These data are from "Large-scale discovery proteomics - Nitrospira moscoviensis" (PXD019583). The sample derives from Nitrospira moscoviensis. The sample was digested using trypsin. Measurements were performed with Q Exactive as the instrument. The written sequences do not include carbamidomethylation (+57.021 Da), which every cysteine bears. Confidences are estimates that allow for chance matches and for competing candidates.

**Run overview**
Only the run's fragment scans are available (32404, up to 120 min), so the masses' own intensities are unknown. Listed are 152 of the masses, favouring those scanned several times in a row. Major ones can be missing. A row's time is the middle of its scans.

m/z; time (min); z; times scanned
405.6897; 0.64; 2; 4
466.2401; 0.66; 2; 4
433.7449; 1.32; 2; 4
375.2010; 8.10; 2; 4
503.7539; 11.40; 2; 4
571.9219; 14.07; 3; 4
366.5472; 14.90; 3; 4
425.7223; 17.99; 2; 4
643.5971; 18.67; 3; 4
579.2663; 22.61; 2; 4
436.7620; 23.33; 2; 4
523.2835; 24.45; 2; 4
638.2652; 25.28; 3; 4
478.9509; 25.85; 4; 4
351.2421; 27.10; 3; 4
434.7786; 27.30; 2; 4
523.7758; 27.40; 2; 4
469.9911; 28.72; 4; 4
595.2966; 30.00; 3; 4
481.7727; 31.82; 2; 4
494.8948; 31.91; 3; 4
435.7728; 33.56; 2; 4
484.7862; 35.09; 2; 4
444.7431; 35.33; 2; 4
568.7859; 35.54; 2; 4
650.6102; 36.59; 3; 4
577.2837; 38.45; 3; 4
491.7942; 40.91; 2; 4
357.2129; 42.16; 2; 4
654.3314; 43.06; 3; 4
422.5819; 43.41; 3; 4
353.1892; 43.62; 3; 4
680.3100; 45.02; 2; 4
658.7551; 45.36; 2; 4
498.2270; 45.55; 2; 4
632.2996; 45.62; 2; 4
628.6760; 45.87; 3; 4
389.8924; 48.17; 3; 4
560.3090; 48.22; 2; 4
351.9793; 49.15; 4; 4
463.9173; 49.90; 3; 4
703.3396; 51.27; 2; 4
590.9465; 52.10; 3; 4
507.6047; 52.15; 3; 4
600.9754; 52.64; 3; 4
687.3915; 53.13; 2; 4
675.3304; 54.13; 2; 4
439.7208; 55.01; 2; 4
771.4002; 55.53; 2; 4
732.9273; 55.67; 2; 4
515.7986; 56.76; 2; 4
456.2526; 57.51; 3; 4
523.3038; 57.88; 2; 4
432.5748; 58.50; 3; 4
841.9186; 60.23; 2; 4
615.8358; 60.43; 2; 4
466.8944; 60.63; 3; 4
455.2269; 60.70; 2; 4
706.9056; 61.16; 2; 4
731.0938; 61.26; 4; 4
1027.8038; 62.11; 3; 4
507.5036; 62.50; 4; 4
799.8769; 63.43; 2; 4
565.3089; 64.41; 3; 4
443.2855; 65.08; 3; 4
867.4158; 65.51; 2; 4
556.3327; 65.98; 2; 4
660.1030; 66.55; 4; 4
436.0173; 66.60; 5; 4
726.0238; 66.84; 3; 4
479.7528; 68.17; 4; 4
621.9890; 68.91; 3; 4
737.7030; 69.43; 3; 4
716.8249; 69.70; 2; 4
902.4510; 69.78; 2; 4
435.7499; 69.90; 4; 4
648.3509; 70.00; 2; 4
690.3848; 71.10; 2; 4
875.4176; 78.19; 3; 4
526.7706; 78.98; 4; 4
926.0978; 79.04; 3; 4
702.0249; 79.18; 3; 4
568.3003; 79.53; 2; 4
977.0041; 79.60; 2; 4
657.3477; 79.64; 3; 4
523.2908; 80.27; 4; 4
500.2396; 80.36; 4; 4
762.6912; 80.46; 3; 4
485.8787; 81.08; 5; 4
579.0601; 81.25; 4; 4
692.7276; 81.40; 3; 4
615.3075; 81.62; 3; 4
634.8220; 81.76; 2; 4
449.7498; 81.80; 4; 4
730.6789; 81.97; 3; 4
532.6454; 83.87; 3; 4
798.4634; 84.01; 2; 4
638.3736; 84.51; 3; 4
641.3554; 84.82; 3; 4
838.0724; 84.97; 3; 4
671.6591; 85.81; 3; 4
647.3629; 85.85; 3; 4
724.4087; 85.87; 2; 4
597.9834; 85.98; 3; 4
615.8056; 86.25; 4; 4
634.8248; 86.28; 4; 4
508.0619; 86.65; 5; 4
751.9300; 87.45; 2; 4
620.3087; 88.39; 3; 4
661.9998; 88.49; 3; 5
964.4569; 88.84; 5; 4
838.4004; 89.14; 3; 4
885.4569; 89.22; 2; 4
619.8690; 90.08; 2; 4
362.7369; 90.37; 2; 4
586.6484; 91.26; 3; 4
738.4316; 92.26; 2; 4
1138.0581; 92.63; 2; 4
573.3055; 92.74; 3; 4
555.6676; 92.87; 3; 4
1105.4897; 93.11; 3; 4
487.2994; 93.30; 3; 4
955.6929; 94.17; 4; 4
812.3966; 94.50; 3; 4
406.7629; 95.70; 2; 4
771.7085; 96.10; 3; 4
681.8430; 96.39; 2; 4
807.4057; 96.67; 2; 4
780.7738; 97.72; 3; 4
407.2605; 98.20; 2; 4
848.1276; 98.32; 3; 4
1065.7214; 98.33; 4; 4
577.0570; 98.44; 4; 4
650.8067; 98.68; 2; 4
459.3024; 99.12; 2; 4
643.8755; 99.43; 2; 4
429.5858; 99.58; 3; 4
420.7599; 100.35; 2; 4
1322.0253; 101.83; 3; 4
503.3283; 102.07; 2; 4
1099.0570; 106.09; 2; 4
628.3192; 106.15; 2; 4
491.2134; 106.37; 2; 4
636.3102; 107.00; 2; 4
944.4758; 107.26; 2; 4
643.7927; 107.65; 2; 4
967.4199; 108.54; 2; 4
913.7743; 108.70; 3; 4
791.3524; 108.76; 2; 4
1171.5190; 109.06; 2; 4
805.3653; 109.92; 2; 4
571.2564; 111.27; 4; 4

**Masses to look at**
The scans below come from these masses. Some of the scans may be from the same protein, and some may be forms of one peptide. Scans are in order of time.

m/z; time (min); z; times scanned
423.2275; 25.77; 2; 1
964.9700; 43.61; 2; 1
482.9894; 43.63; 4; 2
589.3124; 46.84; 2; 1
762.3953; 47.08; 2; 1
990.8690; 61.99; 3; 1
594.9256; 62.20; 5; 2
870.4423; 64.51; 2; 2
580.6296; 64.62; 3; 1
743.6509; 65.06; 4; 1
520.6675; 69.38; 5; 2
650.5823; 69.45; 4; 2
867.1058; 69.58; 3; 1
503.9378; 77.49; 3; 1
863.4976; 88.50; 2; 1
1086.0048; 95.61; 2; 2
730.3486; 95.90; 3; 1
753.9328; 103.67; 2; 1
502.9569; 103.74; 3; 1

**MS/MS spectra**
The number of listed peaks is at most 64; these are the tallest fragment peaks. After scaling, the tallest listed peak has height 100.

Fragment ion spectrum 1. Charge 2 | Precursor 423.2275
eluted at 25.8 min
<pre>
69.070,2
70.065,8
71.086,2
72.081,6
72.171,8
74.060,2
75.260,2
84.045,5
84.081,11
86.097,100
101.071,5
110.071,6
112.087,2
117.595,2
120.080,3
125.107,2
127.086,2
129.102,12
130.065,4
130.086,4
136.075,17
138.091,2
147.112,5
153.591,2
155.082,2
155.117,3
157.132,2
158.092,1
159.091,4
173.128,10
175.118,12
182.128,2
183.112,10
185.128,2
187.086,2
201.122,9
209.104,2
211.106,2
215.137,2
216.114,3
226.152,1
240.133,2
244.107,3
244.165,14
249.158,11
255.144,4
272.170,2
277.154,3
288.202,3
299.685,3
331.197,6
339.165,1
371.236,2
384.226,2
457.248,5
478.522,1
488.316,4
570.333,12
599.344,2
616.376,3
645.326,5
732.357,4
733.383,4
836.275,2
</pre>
Possible identities:
- LSGWASPK (prob. 0.99)
Fragment matches:
70.065 → imm(P)
84.081 → imm(K-NH3)
86.097 → imm(L/I)
129.102 → y1-H2O
130.086 → y1-NH3
147.112 → y1
159.091 → imm(W)
173.128 → a2
183.112 → b2-H2O
201.122 → b2
216.114 → internal GW-CO
226.152 → y2-H2O
240.133 → b3-H2O
244.107 → internal GW
244.165 → y2
331.197 → y3
384.226 → y4-H2O
645.326 → y6
732.357 → y7

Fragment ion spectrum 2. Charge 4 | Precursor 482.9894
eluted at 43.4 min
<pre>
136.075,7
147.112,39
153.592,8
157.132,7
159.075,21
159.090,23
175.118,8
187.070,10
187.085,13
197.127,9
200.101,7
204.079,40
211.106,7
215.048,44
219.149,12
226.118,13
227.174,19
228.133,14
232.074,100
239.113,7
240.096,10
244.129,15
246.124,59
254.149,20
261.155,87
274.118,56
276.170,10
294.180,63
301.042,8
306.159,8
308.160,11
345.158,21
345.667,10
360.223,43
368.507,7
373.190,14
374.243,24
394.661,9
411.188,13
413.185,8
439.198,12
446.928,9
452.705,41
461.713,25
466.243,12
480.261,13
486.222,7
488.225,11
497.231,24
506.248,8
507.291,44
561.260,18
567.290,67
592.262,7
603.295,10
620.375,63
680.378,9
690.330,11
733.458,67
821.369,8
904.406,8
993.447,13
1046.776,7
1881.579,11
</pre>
Possible identities:
- VQTHHSMTAQQISWFK (prob. 0.99)
Fragment matches:
147.112 → y1
159.090 → imm(W)
211.106 → b2-NH3
228.133 → b2
276.170 → y2-H2O
294.180 → y2
345.667 → b6²⁺
411.188 → b7²⁺
452.705 → b8-H2O²⁺
461.713 → b8²⁺
466.243 → b4
480.261 → y3
488.225 → b9-H2O²⁺
497.231 → b9²⁺
561.260 → b10²⁺
567.290 → y4
603.295 → b5
680.378 → y5
690.330 → b6
821.369 → b7
904.406 → b8-H2O
993.447 → b9
Probable second peptide in the scan: ACILFVNK (2+, m/z 482.77): b2 232.074, y2 261.155, b3 345.158, y3 360.223, y4 507.291, y5 620.375, y6 733.458

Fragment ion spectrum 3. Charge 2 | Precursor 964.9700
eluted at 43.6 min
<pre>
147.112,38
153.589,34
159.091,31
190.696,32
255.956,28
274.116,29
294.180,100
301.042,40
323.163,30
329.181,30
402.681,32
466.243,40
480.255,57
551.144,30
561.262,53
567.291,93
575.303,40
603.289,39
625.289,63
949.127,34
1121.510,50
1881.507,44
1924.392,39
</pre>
The same neutral mass as scan 2, at another charge and at about the same time. Recurring here: that scan's b4, b5, b10²⁺, y1, y2, y3 and y4.
Possible identities:
- VQTHHSMTAQQISWFK (prob. 0.99)
Fragment matches:
147.112 → y1
159.091 → imm(W)
274.116 → internal SW
294.180 → y2
329.181 → b3
466.243 → b4
480.255 → y3
561.262 → b10²⁺
567.291 → y4
575.303 → a5
603.289 → b5
625.289 → b11²⁺
1121.510 → b10

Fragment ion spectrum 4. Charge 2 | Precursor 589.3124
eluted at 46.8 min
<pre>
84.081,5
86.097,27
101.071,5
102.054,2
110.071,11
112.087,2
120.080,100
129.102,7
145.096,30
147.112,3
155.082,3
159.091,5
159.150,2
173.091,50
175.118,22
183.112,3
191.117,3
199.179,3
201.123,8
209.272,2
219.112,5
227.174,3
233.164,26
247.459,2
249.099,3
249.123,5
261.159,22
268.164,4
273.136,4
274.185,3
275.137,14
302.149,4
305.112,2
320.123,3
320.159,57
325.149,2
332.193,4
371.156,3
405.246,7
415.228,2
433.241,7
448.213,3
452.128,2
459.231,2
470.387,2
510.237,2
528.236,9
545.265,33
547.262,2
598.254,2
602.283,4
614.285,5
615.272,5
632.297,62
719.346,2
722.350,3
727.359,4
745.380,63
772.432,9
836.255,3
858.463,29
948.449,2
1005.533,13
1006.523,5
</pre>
Possible identities:
- TAFLISPGSER (prob. 0.99)
Fragment matches:
86.097 → imm(L/I)
102.054 → imm(E)
112.087 → imm(R-NH3)
120.080 → imm(F)
145.096 → a2
155.082 → b2-H2O
173.091 → b2
175.118 → y1
183.112 → internal IS-H2O
191.117 → internal AF-CO
199.179 → internal LI-CO
201.123 → internal IS
219.112 → internal AF
227.174 → internal LI
233.164 → internal FL-CO
261.159 → internal FL
273.136 → y5²⁺
302.149 → b3-H2O
320.159 → b3
332.193 → internal AFL
371.156 → internal PGSE
405.246 → a4
415.228 → b4-H2O
433.241 → b4
448.213 → y4
528.236 → y5-NH3
545.265 → y5
614.285 → y6-H2O
615.272 → y6-NH3
632.297 → y6
745.380 → y7
858.463 → y8
1005.533 → y9

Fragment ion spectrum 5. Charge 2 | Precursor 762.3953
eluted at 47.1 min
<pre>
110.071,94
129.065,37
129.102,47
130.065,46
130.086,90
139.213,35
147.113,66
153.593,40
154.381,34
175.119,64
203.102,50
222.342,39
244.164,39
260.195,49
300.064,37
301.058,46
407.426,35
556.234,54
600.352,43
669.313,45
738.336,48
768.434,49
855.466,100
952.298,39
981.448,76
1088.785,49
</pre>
Possible identities:
- TTTDHISPAGPWLK (prob. 0.99)
Fragment matches:
110.071 → imm(H)
129.065 → internal AG
129.102 → y1-H2O
130.086 → y1-NH3
147.113 → y1
203.102 → b2
260.195 → y2
556.234 → b5
600.352 → y5
669.313 → b6
738.336 → b7-H2O
768.434 → y7
855.466 → y8
981.448 → b10

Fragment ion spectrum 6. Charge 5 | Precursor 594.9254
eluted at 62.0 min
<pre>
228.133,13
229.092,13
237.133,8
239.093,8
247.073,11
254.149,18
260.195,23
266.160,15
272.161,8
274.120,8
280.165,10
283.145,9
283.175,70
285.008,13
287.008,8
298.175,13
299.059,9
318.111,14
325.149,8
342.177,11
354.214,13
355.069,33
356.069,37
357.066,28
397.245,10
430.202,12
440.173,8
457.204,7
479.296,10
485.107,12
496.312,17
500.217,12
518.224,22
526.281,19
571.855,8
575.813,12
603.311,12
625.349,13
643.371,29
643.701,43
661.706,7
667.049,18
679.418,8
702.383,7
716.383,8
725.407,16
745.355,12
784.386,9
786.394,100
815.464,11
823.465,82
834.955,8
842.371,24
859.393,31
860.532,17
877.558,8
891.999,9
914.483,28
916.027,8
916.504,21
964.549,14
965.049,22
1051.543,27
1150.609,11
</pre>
Possible identities:
- LSAMDLNNLAPGKPVTVVVHKPNGEEIK (prob. 0.99)
Fragment matches:
228.133 → internal LN
229.092 → internal NN
237.133 → internal VH
247.073 → internal MD
254.149 → b3-H2O
260.195 → y2
266.160 → internal HK
272.161 → b3
280.165 → internal PVT-H2O
283.175 → internal PGK
298.175 → internal PVT
318.111 → internal AMD
342.177 → internal LNN
354.214 → internal APGK
397.245 → internal PVTV
457.204 → internal DLNN
479.296 → internal PGKPV
496.312 → internal PVTVV
500.217 → b5-H2O
518.224 → b5
526.281 → y9²⁺
575.813 → y10²⁺
625.349 → y11²⁺
643.371 → y18³⁺
643.701 → y18³⁺ 13C
667.049 → y19³⁺
725.407 → y13²⁺
745.355 → b7
786.394 → y7
823.465 → y15²⁺
842.371 → b8-NH3
859.393 → b8
914.483 → y8
916.027 → y17²⁺
964.549 → y18²⁺
965.049 → y18²⁺ 13C
1051.543 → y9
1150.609 → y10

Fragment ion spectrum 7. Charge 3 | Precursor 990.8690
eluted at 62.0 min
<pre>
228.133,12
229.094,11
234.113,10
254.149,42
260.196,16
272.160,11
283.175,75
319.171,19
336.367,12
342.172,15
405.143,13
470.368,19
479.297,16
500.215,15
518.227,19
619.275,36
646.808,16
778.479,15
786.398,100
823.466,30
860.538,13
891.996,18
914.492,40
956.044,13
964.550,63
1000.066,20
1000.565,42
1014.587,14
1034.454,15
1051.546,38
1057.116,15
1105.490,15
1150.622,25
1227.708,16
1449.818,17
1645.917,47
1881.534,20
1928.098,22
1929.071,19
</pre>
The same neutral mass as scan 6, at another charge and at about the same time. The peaks in common include that scan's b5, y2, y7, y8, y9, y10, y15²⁺ and y18²⁺.
Possible identities:
- LSAMDLNNLAPGKPVTVVVHKPNGEEIK (prob. 0.90)
Fragment matches:
228.133 → internal LN
229.094 → internal NN
254.149 → b3-H2O
260.196 → y2
272.160 → b3
283.175 → internal PGK
405.143 → internal SAMD
479.297 → internal PGKPV
500.215 → b5-H2O
518.227 → b5
786.398 → y7
823.466 → y15²⁺
914.492 → y8
956.044 → y18-NH3²⁺
964.550 → y18²⁺
1000.066 → y19²⁺
1000.565 → y19²⁺ 13C
1051.546 → y9
1150.622 → y10
1645.917 → y15
1928.098 → y18

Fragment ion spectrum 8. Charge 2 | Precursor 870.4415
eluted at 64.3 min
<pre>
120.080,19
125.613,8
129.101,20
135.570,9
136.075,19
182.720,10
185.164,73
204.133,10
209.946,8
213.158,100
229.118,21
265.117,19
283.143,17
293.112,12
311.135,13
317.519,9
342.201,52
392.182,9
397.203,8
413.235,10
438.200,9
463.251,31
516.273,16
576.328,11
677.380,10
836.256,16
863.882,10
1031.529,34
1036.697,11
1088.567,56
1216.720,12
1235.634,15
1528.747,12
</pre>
Possible identities:
- IVEYFGPGAETISATGK (prob. 0.99)
Fragment matches:
120.080 → imm(F)
129.101 → y1-H2O
136.075 → imm(Y)
185.164 → a2
204.133 → y2
213.158 → b2
229.118 → internal VE
265.117 → internal EY-CO
283.143 → internal YF-CO
293.112 → internal EY
311.135 → internal YF
342.201 → b3
392.182 → internal VEY
463.251 → y5
516.273 → y11²⁺
576.328 → y6
677.380 → y7
1031.529 → y11
1088.567 → y12
1235.634 → y13

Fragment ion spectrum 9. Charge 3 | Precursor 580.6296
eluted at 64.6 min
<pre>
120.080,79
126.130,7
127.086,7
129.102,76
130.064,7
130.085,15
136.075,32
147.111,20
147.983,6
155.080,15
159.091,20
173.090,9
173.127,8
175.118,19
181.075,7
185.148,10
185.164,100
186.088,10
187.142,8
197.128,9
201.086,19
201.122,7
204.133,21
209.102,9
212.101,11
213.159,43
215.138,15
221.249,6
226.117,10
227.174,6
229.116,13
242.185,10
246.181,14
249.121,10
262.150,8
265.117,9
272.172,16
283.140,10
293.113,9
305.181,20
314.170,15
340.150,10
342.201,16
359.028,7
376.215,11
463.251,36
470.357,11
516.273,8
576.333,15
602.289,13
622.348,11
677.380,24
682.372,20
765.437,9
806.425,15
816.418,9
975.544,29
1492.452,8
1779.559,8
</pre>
The same neutral mass as scan 8, in a different charge state and at about the same time. Recurring here: scan 8's b2, b3, y2, y5, y6, y7 and y11²⁺.
Possible identities:
- IVEYFGPGAETISATGK (prob. 0.99)
Fragment matches:
120.080 → imm(F)
127.086 → internal GP-CO
129.102 → y1-H2O
130.085 → y1-NH3
136.075 → imm(Y)
147.111 → y1
155.080 → internal GP
173.090 → internal AT
173.127 → internal IS-CO
185.164 → a2
187.142 → internal TI-CO
197.128 → internal TI-H2O
201.086 → internal AE
201.122 → internal IS
204.133 → y2
212.101 → internal GPG
213.159 → b2
215.138 → internal TI
226.117 → internal PGA
229.116 → internal VE
265.117 → internal EY-CO
283.140 → internal GPGA
293.113 → internal EY
305.181 → y3
342.201 → b3
376.215 → y4
463.251 → y5
516.273 → y11²⁺
576.333 → y6
677.380 → y7
806.425 → y8

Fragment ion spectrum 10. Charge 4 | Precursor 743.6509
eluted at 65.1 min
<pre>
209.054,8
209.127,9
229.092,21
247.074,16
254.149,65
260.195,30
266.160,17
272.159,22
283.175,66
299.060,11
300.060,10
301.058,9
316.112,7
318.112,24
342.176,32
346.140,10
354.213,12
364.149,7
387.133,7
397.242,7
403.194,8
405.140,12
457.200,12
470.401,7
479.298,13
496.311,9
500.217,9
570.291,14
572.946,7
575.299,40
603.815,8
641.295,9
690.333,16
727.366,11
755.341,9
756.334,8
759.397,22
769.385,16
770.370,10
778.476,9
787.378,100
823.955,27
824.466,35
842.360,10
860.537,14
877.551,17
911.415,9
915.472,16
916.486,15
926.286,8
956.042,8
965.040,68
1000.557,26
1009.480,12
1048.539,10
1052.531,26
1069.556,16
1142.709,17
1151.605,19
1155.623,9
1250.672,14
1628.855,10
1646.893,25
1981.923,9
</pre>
Compared with scan 6, this peptide measures about 0.98 Da heavier. The peaks in common include scan 6's b3 and y2. Moved by the same mass, divided by the ion's charge: scan 6's y7 to 787.378, y8 to 915.472, y9 to 1052.531, y10 to 1151.605, y15²⁺ to 823.955.
Possible identities:
- LSAMDLNNLAPGKPVTVVVHKPN[+0.9840]GEEIK (prob. 0.90)
Fragment matches:
229.092 → internal NN
247.074 → internal MD
254.149 → b3-H2O
260.195 → y2
266.160 → internal HK
272.159 → b3
283.175 → internal PGK
316.112 → internal GEE
318.112 → internal AMD
342.176 → internal LNN
354.213 → internal APGK
397.242 → internal PVTV
403.194 → b4
405.140 → internal SAMD
457.200 → internal DLNN
479.298 → internal PGKPV
496.311 → internal PVTVV
500.217 → b5-H2O
575.299 → y5
690.333 → y6
787.378 → y7
823.955 → y15²⁺
842.360 → b8-NH3
915.472 → y8
956.042 → y18-H2O²⁺
965.040 → y18²⁺
1000.557 → y19²⁺
1052.531 → y9
1151.605 → y10
1250.672 → y11
1646.893 → y15

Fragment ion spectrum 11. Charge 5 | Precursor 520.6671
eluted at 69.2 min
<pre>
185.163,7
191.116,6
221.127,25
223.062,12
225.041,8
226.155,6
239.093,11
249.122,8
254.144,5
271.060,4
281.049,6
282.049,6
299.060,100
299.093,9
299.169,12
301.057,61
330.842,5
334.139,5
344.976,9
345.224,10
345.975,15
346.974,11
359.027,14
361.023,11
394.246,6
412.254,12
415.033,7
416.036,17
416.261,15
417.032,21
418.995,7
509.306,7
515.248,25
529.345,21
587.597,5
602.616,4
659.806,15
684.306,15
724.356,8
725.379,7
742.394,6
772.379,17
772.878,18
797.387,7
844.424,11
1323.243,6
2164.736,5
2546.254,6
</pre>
Possible identities:
- QGILPLTFADPKDYDKIEQHDR (prob. 0.90)
Fragment matches:
299.169 → b3
334.139 → y5-NH3²⁺
394.246 → b4-H2O
412.254 → b4
509.306 → b5
515.248 → y12³⁺
659.806 → y10²⁺
684.306 → y5
772.379 → y12²⁺
772.878 → y12²⁺ 13C
797.387 → y6

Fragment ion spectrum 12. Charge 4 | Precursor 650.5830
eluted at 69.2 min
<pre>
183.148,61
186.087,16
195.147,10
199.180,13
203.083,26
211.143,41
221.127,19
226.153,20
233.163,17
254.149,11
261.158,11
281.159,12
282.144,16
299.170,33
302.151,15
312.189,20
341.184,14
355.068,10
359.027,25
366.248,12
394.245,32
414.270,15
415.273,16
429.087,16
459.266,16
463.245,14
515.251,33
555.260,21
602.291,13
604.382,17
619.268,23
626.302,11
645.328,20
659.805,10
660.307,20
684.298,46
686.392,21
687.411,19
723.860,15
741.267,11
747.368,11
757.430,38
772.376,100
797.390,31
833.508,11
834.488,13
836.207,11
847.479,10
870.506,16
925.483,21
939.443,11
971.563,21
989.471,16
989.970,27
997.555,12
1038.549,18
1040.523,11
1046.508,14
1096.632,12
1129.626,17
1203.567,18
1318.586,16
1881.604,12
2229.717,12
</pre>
The same neutral mass as scan 11, in a different charge state and at about the same time. Recurring here: that scan's b3, y5, y6, y10²⁺, y12²⁺ and y12³⁺.
Possible identities:
- QGILPLTFADPKDYDKIEQHDR (prob. 0.99)
Fragment matches:
183.148 → internal LP-CO
186.087 → b2
211.143 → internal LP
226.153 → internal PK
281.159 → b3-H2O
282.144 → b3-NH3
299.170 → b3
312.189 → internal PLT
341.184 → internal DPK
394.245 → b4-H2O
463.245 → y7²⁺
515.251 → y12³⁺
555.260 → y4
602.291 → y9²⁺
604.382 → b6-H2O
619.268 → internal PKDYD
626.302 → y15³⁺
659.805 → y10²⁺
684.298 → y5
723.860 → y11²⁺
747.368 → internal PKDYDK
772.376 → y12²⁺
797.390 → y6
870.506 → b8
925.483 → y7
989.471 → y16²⁺
989.970 → y16²⁺ 13C
1038.549 → b10-H2O
1040.523 → y8
1203.567 → y9
1318.586 → y10

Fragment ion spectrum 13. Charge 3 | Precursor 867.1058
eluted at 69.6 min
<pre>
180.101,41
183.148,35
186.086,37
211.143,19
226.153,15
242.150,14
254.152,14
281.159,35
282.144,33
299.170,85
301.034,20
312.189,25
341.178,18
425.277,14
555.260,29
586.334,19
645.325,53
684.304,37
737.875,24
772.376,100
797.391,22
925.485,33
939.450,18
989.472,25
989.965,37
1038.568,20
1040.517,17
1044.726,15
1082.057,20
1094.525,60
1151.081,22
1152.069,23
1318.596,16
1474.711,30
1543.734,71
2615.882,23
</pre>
Same neutral mass as scan 11, at another charge and at about the same time. The peaks in common include scan 11's b3, y5, y6 and y12²⁺.
Possible identities:
- QGILPLTFADPKDYDKIEQHDR (prob. 0.99)
Fragment matches:
183.148 → internal LP-CO
186.086 → b2
211.143 → internal LP
226.153 → internal PK
281.159 → b3-H2O
282.144 → b3-NH3
299.170 → b3
312.189 → internal PLT
341.178 → internal DPK
425.277 → internal LPLT
555.260 → y4
645.325 → internal PLTFAD
684.304 → y5
772.376 → y12²⁺
797.391 → y6
925.485 → y7
989.472 → y16²⁺
989.965 → y16²⁺ 13C
1038.568 → b10-H2O
1040.517 → y8
1094.525 → y18²⁺
1151.081 → y19²⁺
1318.596 → y10
1543.734 → y12

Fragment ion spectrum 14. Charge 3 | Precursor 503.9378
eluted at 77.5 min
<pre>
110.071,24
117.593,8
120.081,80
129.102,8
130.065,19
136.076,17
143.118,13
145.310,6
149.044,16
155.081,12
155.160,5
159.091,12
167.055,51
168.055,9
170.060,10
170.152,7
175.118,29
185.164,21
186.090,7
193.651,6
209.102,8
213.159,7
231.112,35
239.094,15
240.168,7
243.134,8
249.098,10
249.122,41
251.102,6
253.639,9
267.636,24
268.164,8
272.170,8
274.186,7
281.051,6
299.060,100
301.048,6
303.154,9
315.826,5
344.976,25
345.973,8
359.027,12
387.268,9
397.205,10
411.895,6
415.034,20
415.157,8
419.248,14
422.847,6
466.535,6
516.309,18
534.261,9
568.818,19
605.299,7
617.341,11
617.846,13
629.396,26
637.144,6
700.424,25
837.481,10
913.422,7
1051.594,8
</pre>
Possible identities:
- EFPGLEHALEIVR (prob. 0.99)
Fragment matches:
110.071 → imm(H)
120.081 → imm(F)
175.118 → y1
249.122 → a2
268.164 → internal PGL
274.186 → y2
387.268 → y3
397.205 → internal PGLE
419.248 → y7²⁺
516.309 → y4
534.261 → internal PGLEH
568.818 → y10²⁺
605.299 → internal PGLEHA
617.341 → y11²⁺
617.846 → y11²⁺ 13C
629.396 → y5
700.424 → y6
837.481 → y7

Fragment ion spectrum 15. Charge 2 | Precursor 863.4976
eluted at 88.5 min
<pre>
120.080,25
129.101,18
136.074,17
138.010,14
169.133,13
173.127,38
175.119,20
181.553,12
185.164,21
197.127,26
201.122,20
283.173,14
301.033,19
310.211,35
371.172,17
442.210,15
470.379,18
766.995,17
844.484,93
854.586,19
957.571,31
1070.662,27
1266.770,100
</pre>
Possible identities:
- SLMGAPVLLPTVSATLR (prob. 0.90)
Fragment matches:
169.133 → internal PV-CO
173.127 → a2
175.119 → y1
197.127 → internal PV
201.122 → b2
310.211 → internal PVL
371.172 → b4-H2O
442.210 → b5-H2O
844.484 → y8
957.571 → y9
1070.662 → y10
1266.770 → y12

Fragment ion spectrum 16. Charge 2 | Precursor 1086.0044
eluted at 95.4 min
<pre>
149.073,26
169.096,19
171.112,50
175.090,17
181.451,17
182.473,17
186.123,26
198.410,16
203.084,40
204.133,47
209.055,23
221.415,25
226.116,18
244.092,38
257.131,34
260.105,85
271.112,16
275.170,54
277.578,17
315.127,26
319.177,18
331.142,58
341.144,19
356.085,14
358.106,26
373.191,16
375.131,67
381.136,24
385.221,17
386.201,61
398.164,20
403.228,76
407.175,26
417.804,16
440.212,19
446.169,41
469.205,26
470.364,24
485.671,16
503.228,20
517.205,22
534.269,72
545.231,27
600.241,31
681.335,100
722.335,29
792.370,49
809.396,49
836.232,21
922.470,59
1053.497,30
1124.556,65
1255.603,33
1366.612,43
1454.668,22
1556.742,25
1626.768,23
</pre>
Possible identities:
- VAMQDATAQMAMLQFMQAGK (prob. 0.99)
Fragment matches:
171.112 → b2
175.090 → internal AM-CO
186.123 → y2-H2O
203.084 → internal AM
204.133 → y2
244.092 → internal QD
260.105 → internal MQ
275.170 → y3
315.127 → internal QDA
331.142 → internal AMQ
373.191 → internal MLQ
375.131 → internal MQD
386.201 → y4-NH3
403.228 → y4
407.175 → internal QFM
446.169 → internal AMQD
534.269 → y5
545.231 → b5
681.335 → y6
792.370 → y7-NH3
809.396 → y7
922.470 → y8
1124.556 → y10
1255.603 → y11
1366.612 → y12-NH3
1454.668 → y13
1626.768 → y15

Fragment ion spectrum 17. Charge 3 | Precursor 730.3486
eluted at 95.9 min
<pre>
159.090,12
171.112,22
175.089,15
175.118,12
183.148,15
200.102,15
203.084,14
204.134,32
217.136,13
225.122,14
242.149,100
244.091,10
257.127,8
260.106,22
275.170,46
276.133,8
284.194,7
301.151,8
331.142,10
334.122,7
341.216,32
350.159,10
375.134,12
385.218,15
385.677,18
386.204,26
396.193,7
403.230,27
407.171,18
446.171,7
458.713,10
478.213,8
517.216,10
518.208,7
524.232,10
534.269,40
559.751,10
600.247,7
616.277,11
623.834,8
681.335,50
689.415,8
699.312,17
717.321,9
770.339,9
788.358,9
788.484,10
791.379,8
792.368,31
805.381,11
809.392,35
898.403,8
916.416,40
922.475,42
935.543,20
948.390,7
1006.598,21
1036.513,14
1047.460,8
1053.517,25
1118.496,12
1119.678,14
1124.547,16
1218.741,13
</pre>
Possible identities:
- VAMQDATAQMAM[+15.9949]LQFMQAGK isolated at M+2 (prob. 0.70)
- VAMQDATAQM[+15.9949]AMLQFMQAGK isolated at M+2 (prob. 0.20)
These differ only in where the modification sits.
Fragment matches for the first candidate:
171.112 → b2
175.089 → internal AM-CO
200.102 → internal AQ
203.084 → internal AM
204.134 → y2
242.149 → internal LQ
244.091 → internal QD
260.106 → internal MQ
275.170 → y3
276.133 → internal QF
301.151 → internal TAQ
331.142 → internal AMQ
375.134 → internal MQD
385.218 → y4-H2O
386.204 → y4-NH3
403.230 → y4
407.171 → internal QFM
446.171 → internal AMQD
478.213 → internal FMQA
534.269 → y5
616.277 → b6
681.335 → y6
699.312 → b7-H2O
717.321 → b7
770.339 → b8-H2O
788.358 → b8
792.368 → y7-NH3
809.392 → y7
898.403 → b9-H2O
916.416 → b9
922.475 → y8
1047.460 → b10
1118.496 → b11

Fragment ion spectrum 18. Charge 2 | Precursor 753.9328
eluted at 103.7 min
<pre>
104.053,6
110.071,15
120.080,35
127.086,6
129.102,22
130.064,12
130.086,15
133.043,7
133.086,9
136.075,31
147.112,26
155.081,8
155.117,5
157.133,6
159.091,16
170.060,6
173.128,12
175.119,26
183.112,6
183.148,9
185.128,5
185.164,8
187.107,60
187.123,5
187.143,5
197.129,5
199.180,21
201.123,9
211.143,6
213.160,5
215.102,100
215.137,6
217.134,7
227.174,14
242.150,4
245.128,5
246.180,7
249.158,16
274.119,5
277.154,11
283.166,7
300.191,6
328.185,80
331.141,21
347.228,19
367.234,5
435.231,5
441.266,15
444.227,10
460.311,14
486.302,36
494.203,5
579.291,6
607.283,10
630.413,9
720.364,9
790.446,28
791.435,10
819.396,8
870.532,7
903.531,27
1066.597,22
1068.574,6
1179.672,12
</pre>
Possible identities:
- DVILYLCGLLTVK (prob. 0.99)
Fragment matches:
129.102 → y1-H2O
130.086 → y1-NH3
133.043 → imm(C(cam))
136.075 → imm(Y)
147.112 → y1
173.128 → internal TV-CO
183.112 → internal TV-H2O
185.164 → internal VI-CO
187.107 → a2
187.143 → internal LT-CO
197.129 → internal LT-H2O
199.180 → internal IL-CO
201.123 → internal TV
213.160 → internal VI
215.102 → b2
215.137 → internal LT
227.174 → internal IL
246.180 → y2
249.158 → internal LY-CO
274.119 → internal LC
277.154 → internal LY
300.191 → a3
328.185 → b3
331.141 → internal LCG
347.228 → y3
441.266 → b4
444.227 → internal LCGL
460.311 → y4
494.203 → internal YLCG
630.413 → y6
790.446 → y7
903.531 → y8
1066.597 → y9
1179.672 → y10

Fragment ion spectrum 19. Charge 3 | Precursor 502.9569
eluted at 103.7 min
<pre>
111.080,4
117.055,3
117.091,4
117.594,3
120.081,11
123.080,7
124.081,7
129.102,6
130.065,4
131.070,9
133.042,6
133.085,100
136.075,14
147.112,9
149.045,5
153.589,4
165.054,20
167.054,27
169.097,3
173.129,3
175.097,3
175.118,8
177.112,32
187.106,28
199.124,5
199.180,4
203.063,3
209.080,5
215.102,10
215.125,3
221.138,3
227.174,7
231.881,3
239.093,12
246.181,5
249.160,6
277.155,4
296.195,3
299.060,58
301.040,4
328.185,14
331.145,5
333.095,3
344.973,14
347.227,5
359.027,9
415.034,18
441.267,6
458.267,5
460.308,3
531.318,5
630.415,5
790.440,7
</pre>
The same neutral mass as scan 18, at another charge and at about the same time. Recurring here: that scan's b3, b4, y1, y2, y3, y4, y6 and y7.
Possible identities:
- DVILYLCGLLTVK (prob. 0.99)
Fragment matches:
129.102 → y1-H2O
133.042 → imm(C(cam))
136.075 → imm(Y)
147.112 → y1
187.106 → a2
215.102 → b2
246.181 → y2
328.185 → b3
347.227 → y3
441.267 → b4
460.308 → y4
630.415 → y6
790.440 → y7

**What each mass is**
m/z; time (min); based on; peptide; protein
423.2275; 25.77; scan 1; LSGWASPK; acnA
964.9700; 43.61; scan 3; VQTHHSMTAQQISWFK; acnA
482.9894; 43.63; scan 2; VQTHHSMTAQQISWFK; acnA
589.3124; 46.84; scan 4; TAFLISPGSER; acnA
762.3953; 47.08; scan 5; TTTDHISPAGPWLK; acnA
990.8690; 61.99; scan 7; LSAMDLNNLAPGKPVTVVVHKPNGEEIK; acnA
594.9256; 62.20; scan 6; LSAMDLNNLAPGKPVTVVVHKPNGEEIK; acnA
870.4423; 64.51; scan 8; IVEYFGPGAETISATGK; acnA
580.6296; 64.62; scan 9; IVEYFGPGAETISATGK; acnA
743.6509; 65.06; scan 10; LSAMDLNNLAPGKPVTVVVHKPN[+0.9840]GEEIK; acnA
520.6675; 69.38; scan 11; QGILPLTFADPKDYDKIEQHDR; acnA
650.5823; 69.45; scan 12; QGILPLTFADPKDYDKIEQHDR; acnA
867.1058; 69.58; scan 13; QGILPLTFADPKDYDKIEQHDR; acnA
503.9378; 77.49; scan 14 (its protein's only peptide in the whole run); EFPGLEHALEIVR; murD (rests on one peptide)
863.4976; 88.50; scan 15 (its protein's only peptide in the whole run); SLMGAPVLLPTVSATLR; Transcriptional activator protein, LysR family (A0A0K2GEV7) (rests on one peptide)
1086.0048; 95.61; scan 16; VAMQDATAQMAMLQFMQAGK; acnA
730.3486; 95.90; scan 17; VAMQDATAQMAM[+15.9949]LQFMQAGK isolated at M+2 (site uncertain); acnA
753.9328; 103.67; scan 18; DVILYLCGLLTVK; acnA
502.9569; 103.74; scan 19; DVILYLCGLLTVK; acnA

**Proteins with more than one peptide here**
- Scans 1, 2, 3, 4, 5, 6, 7, 8, 9, 10, 11, 12, 13, 16, 17, 18 and 19: 9 peptides of Aconitate hydratase A (acnA, A0A0K2G845). These scans cover residues 61-80, 203-223, 229-245, 383-393, 563-576 and 674-739 of its 748 residues.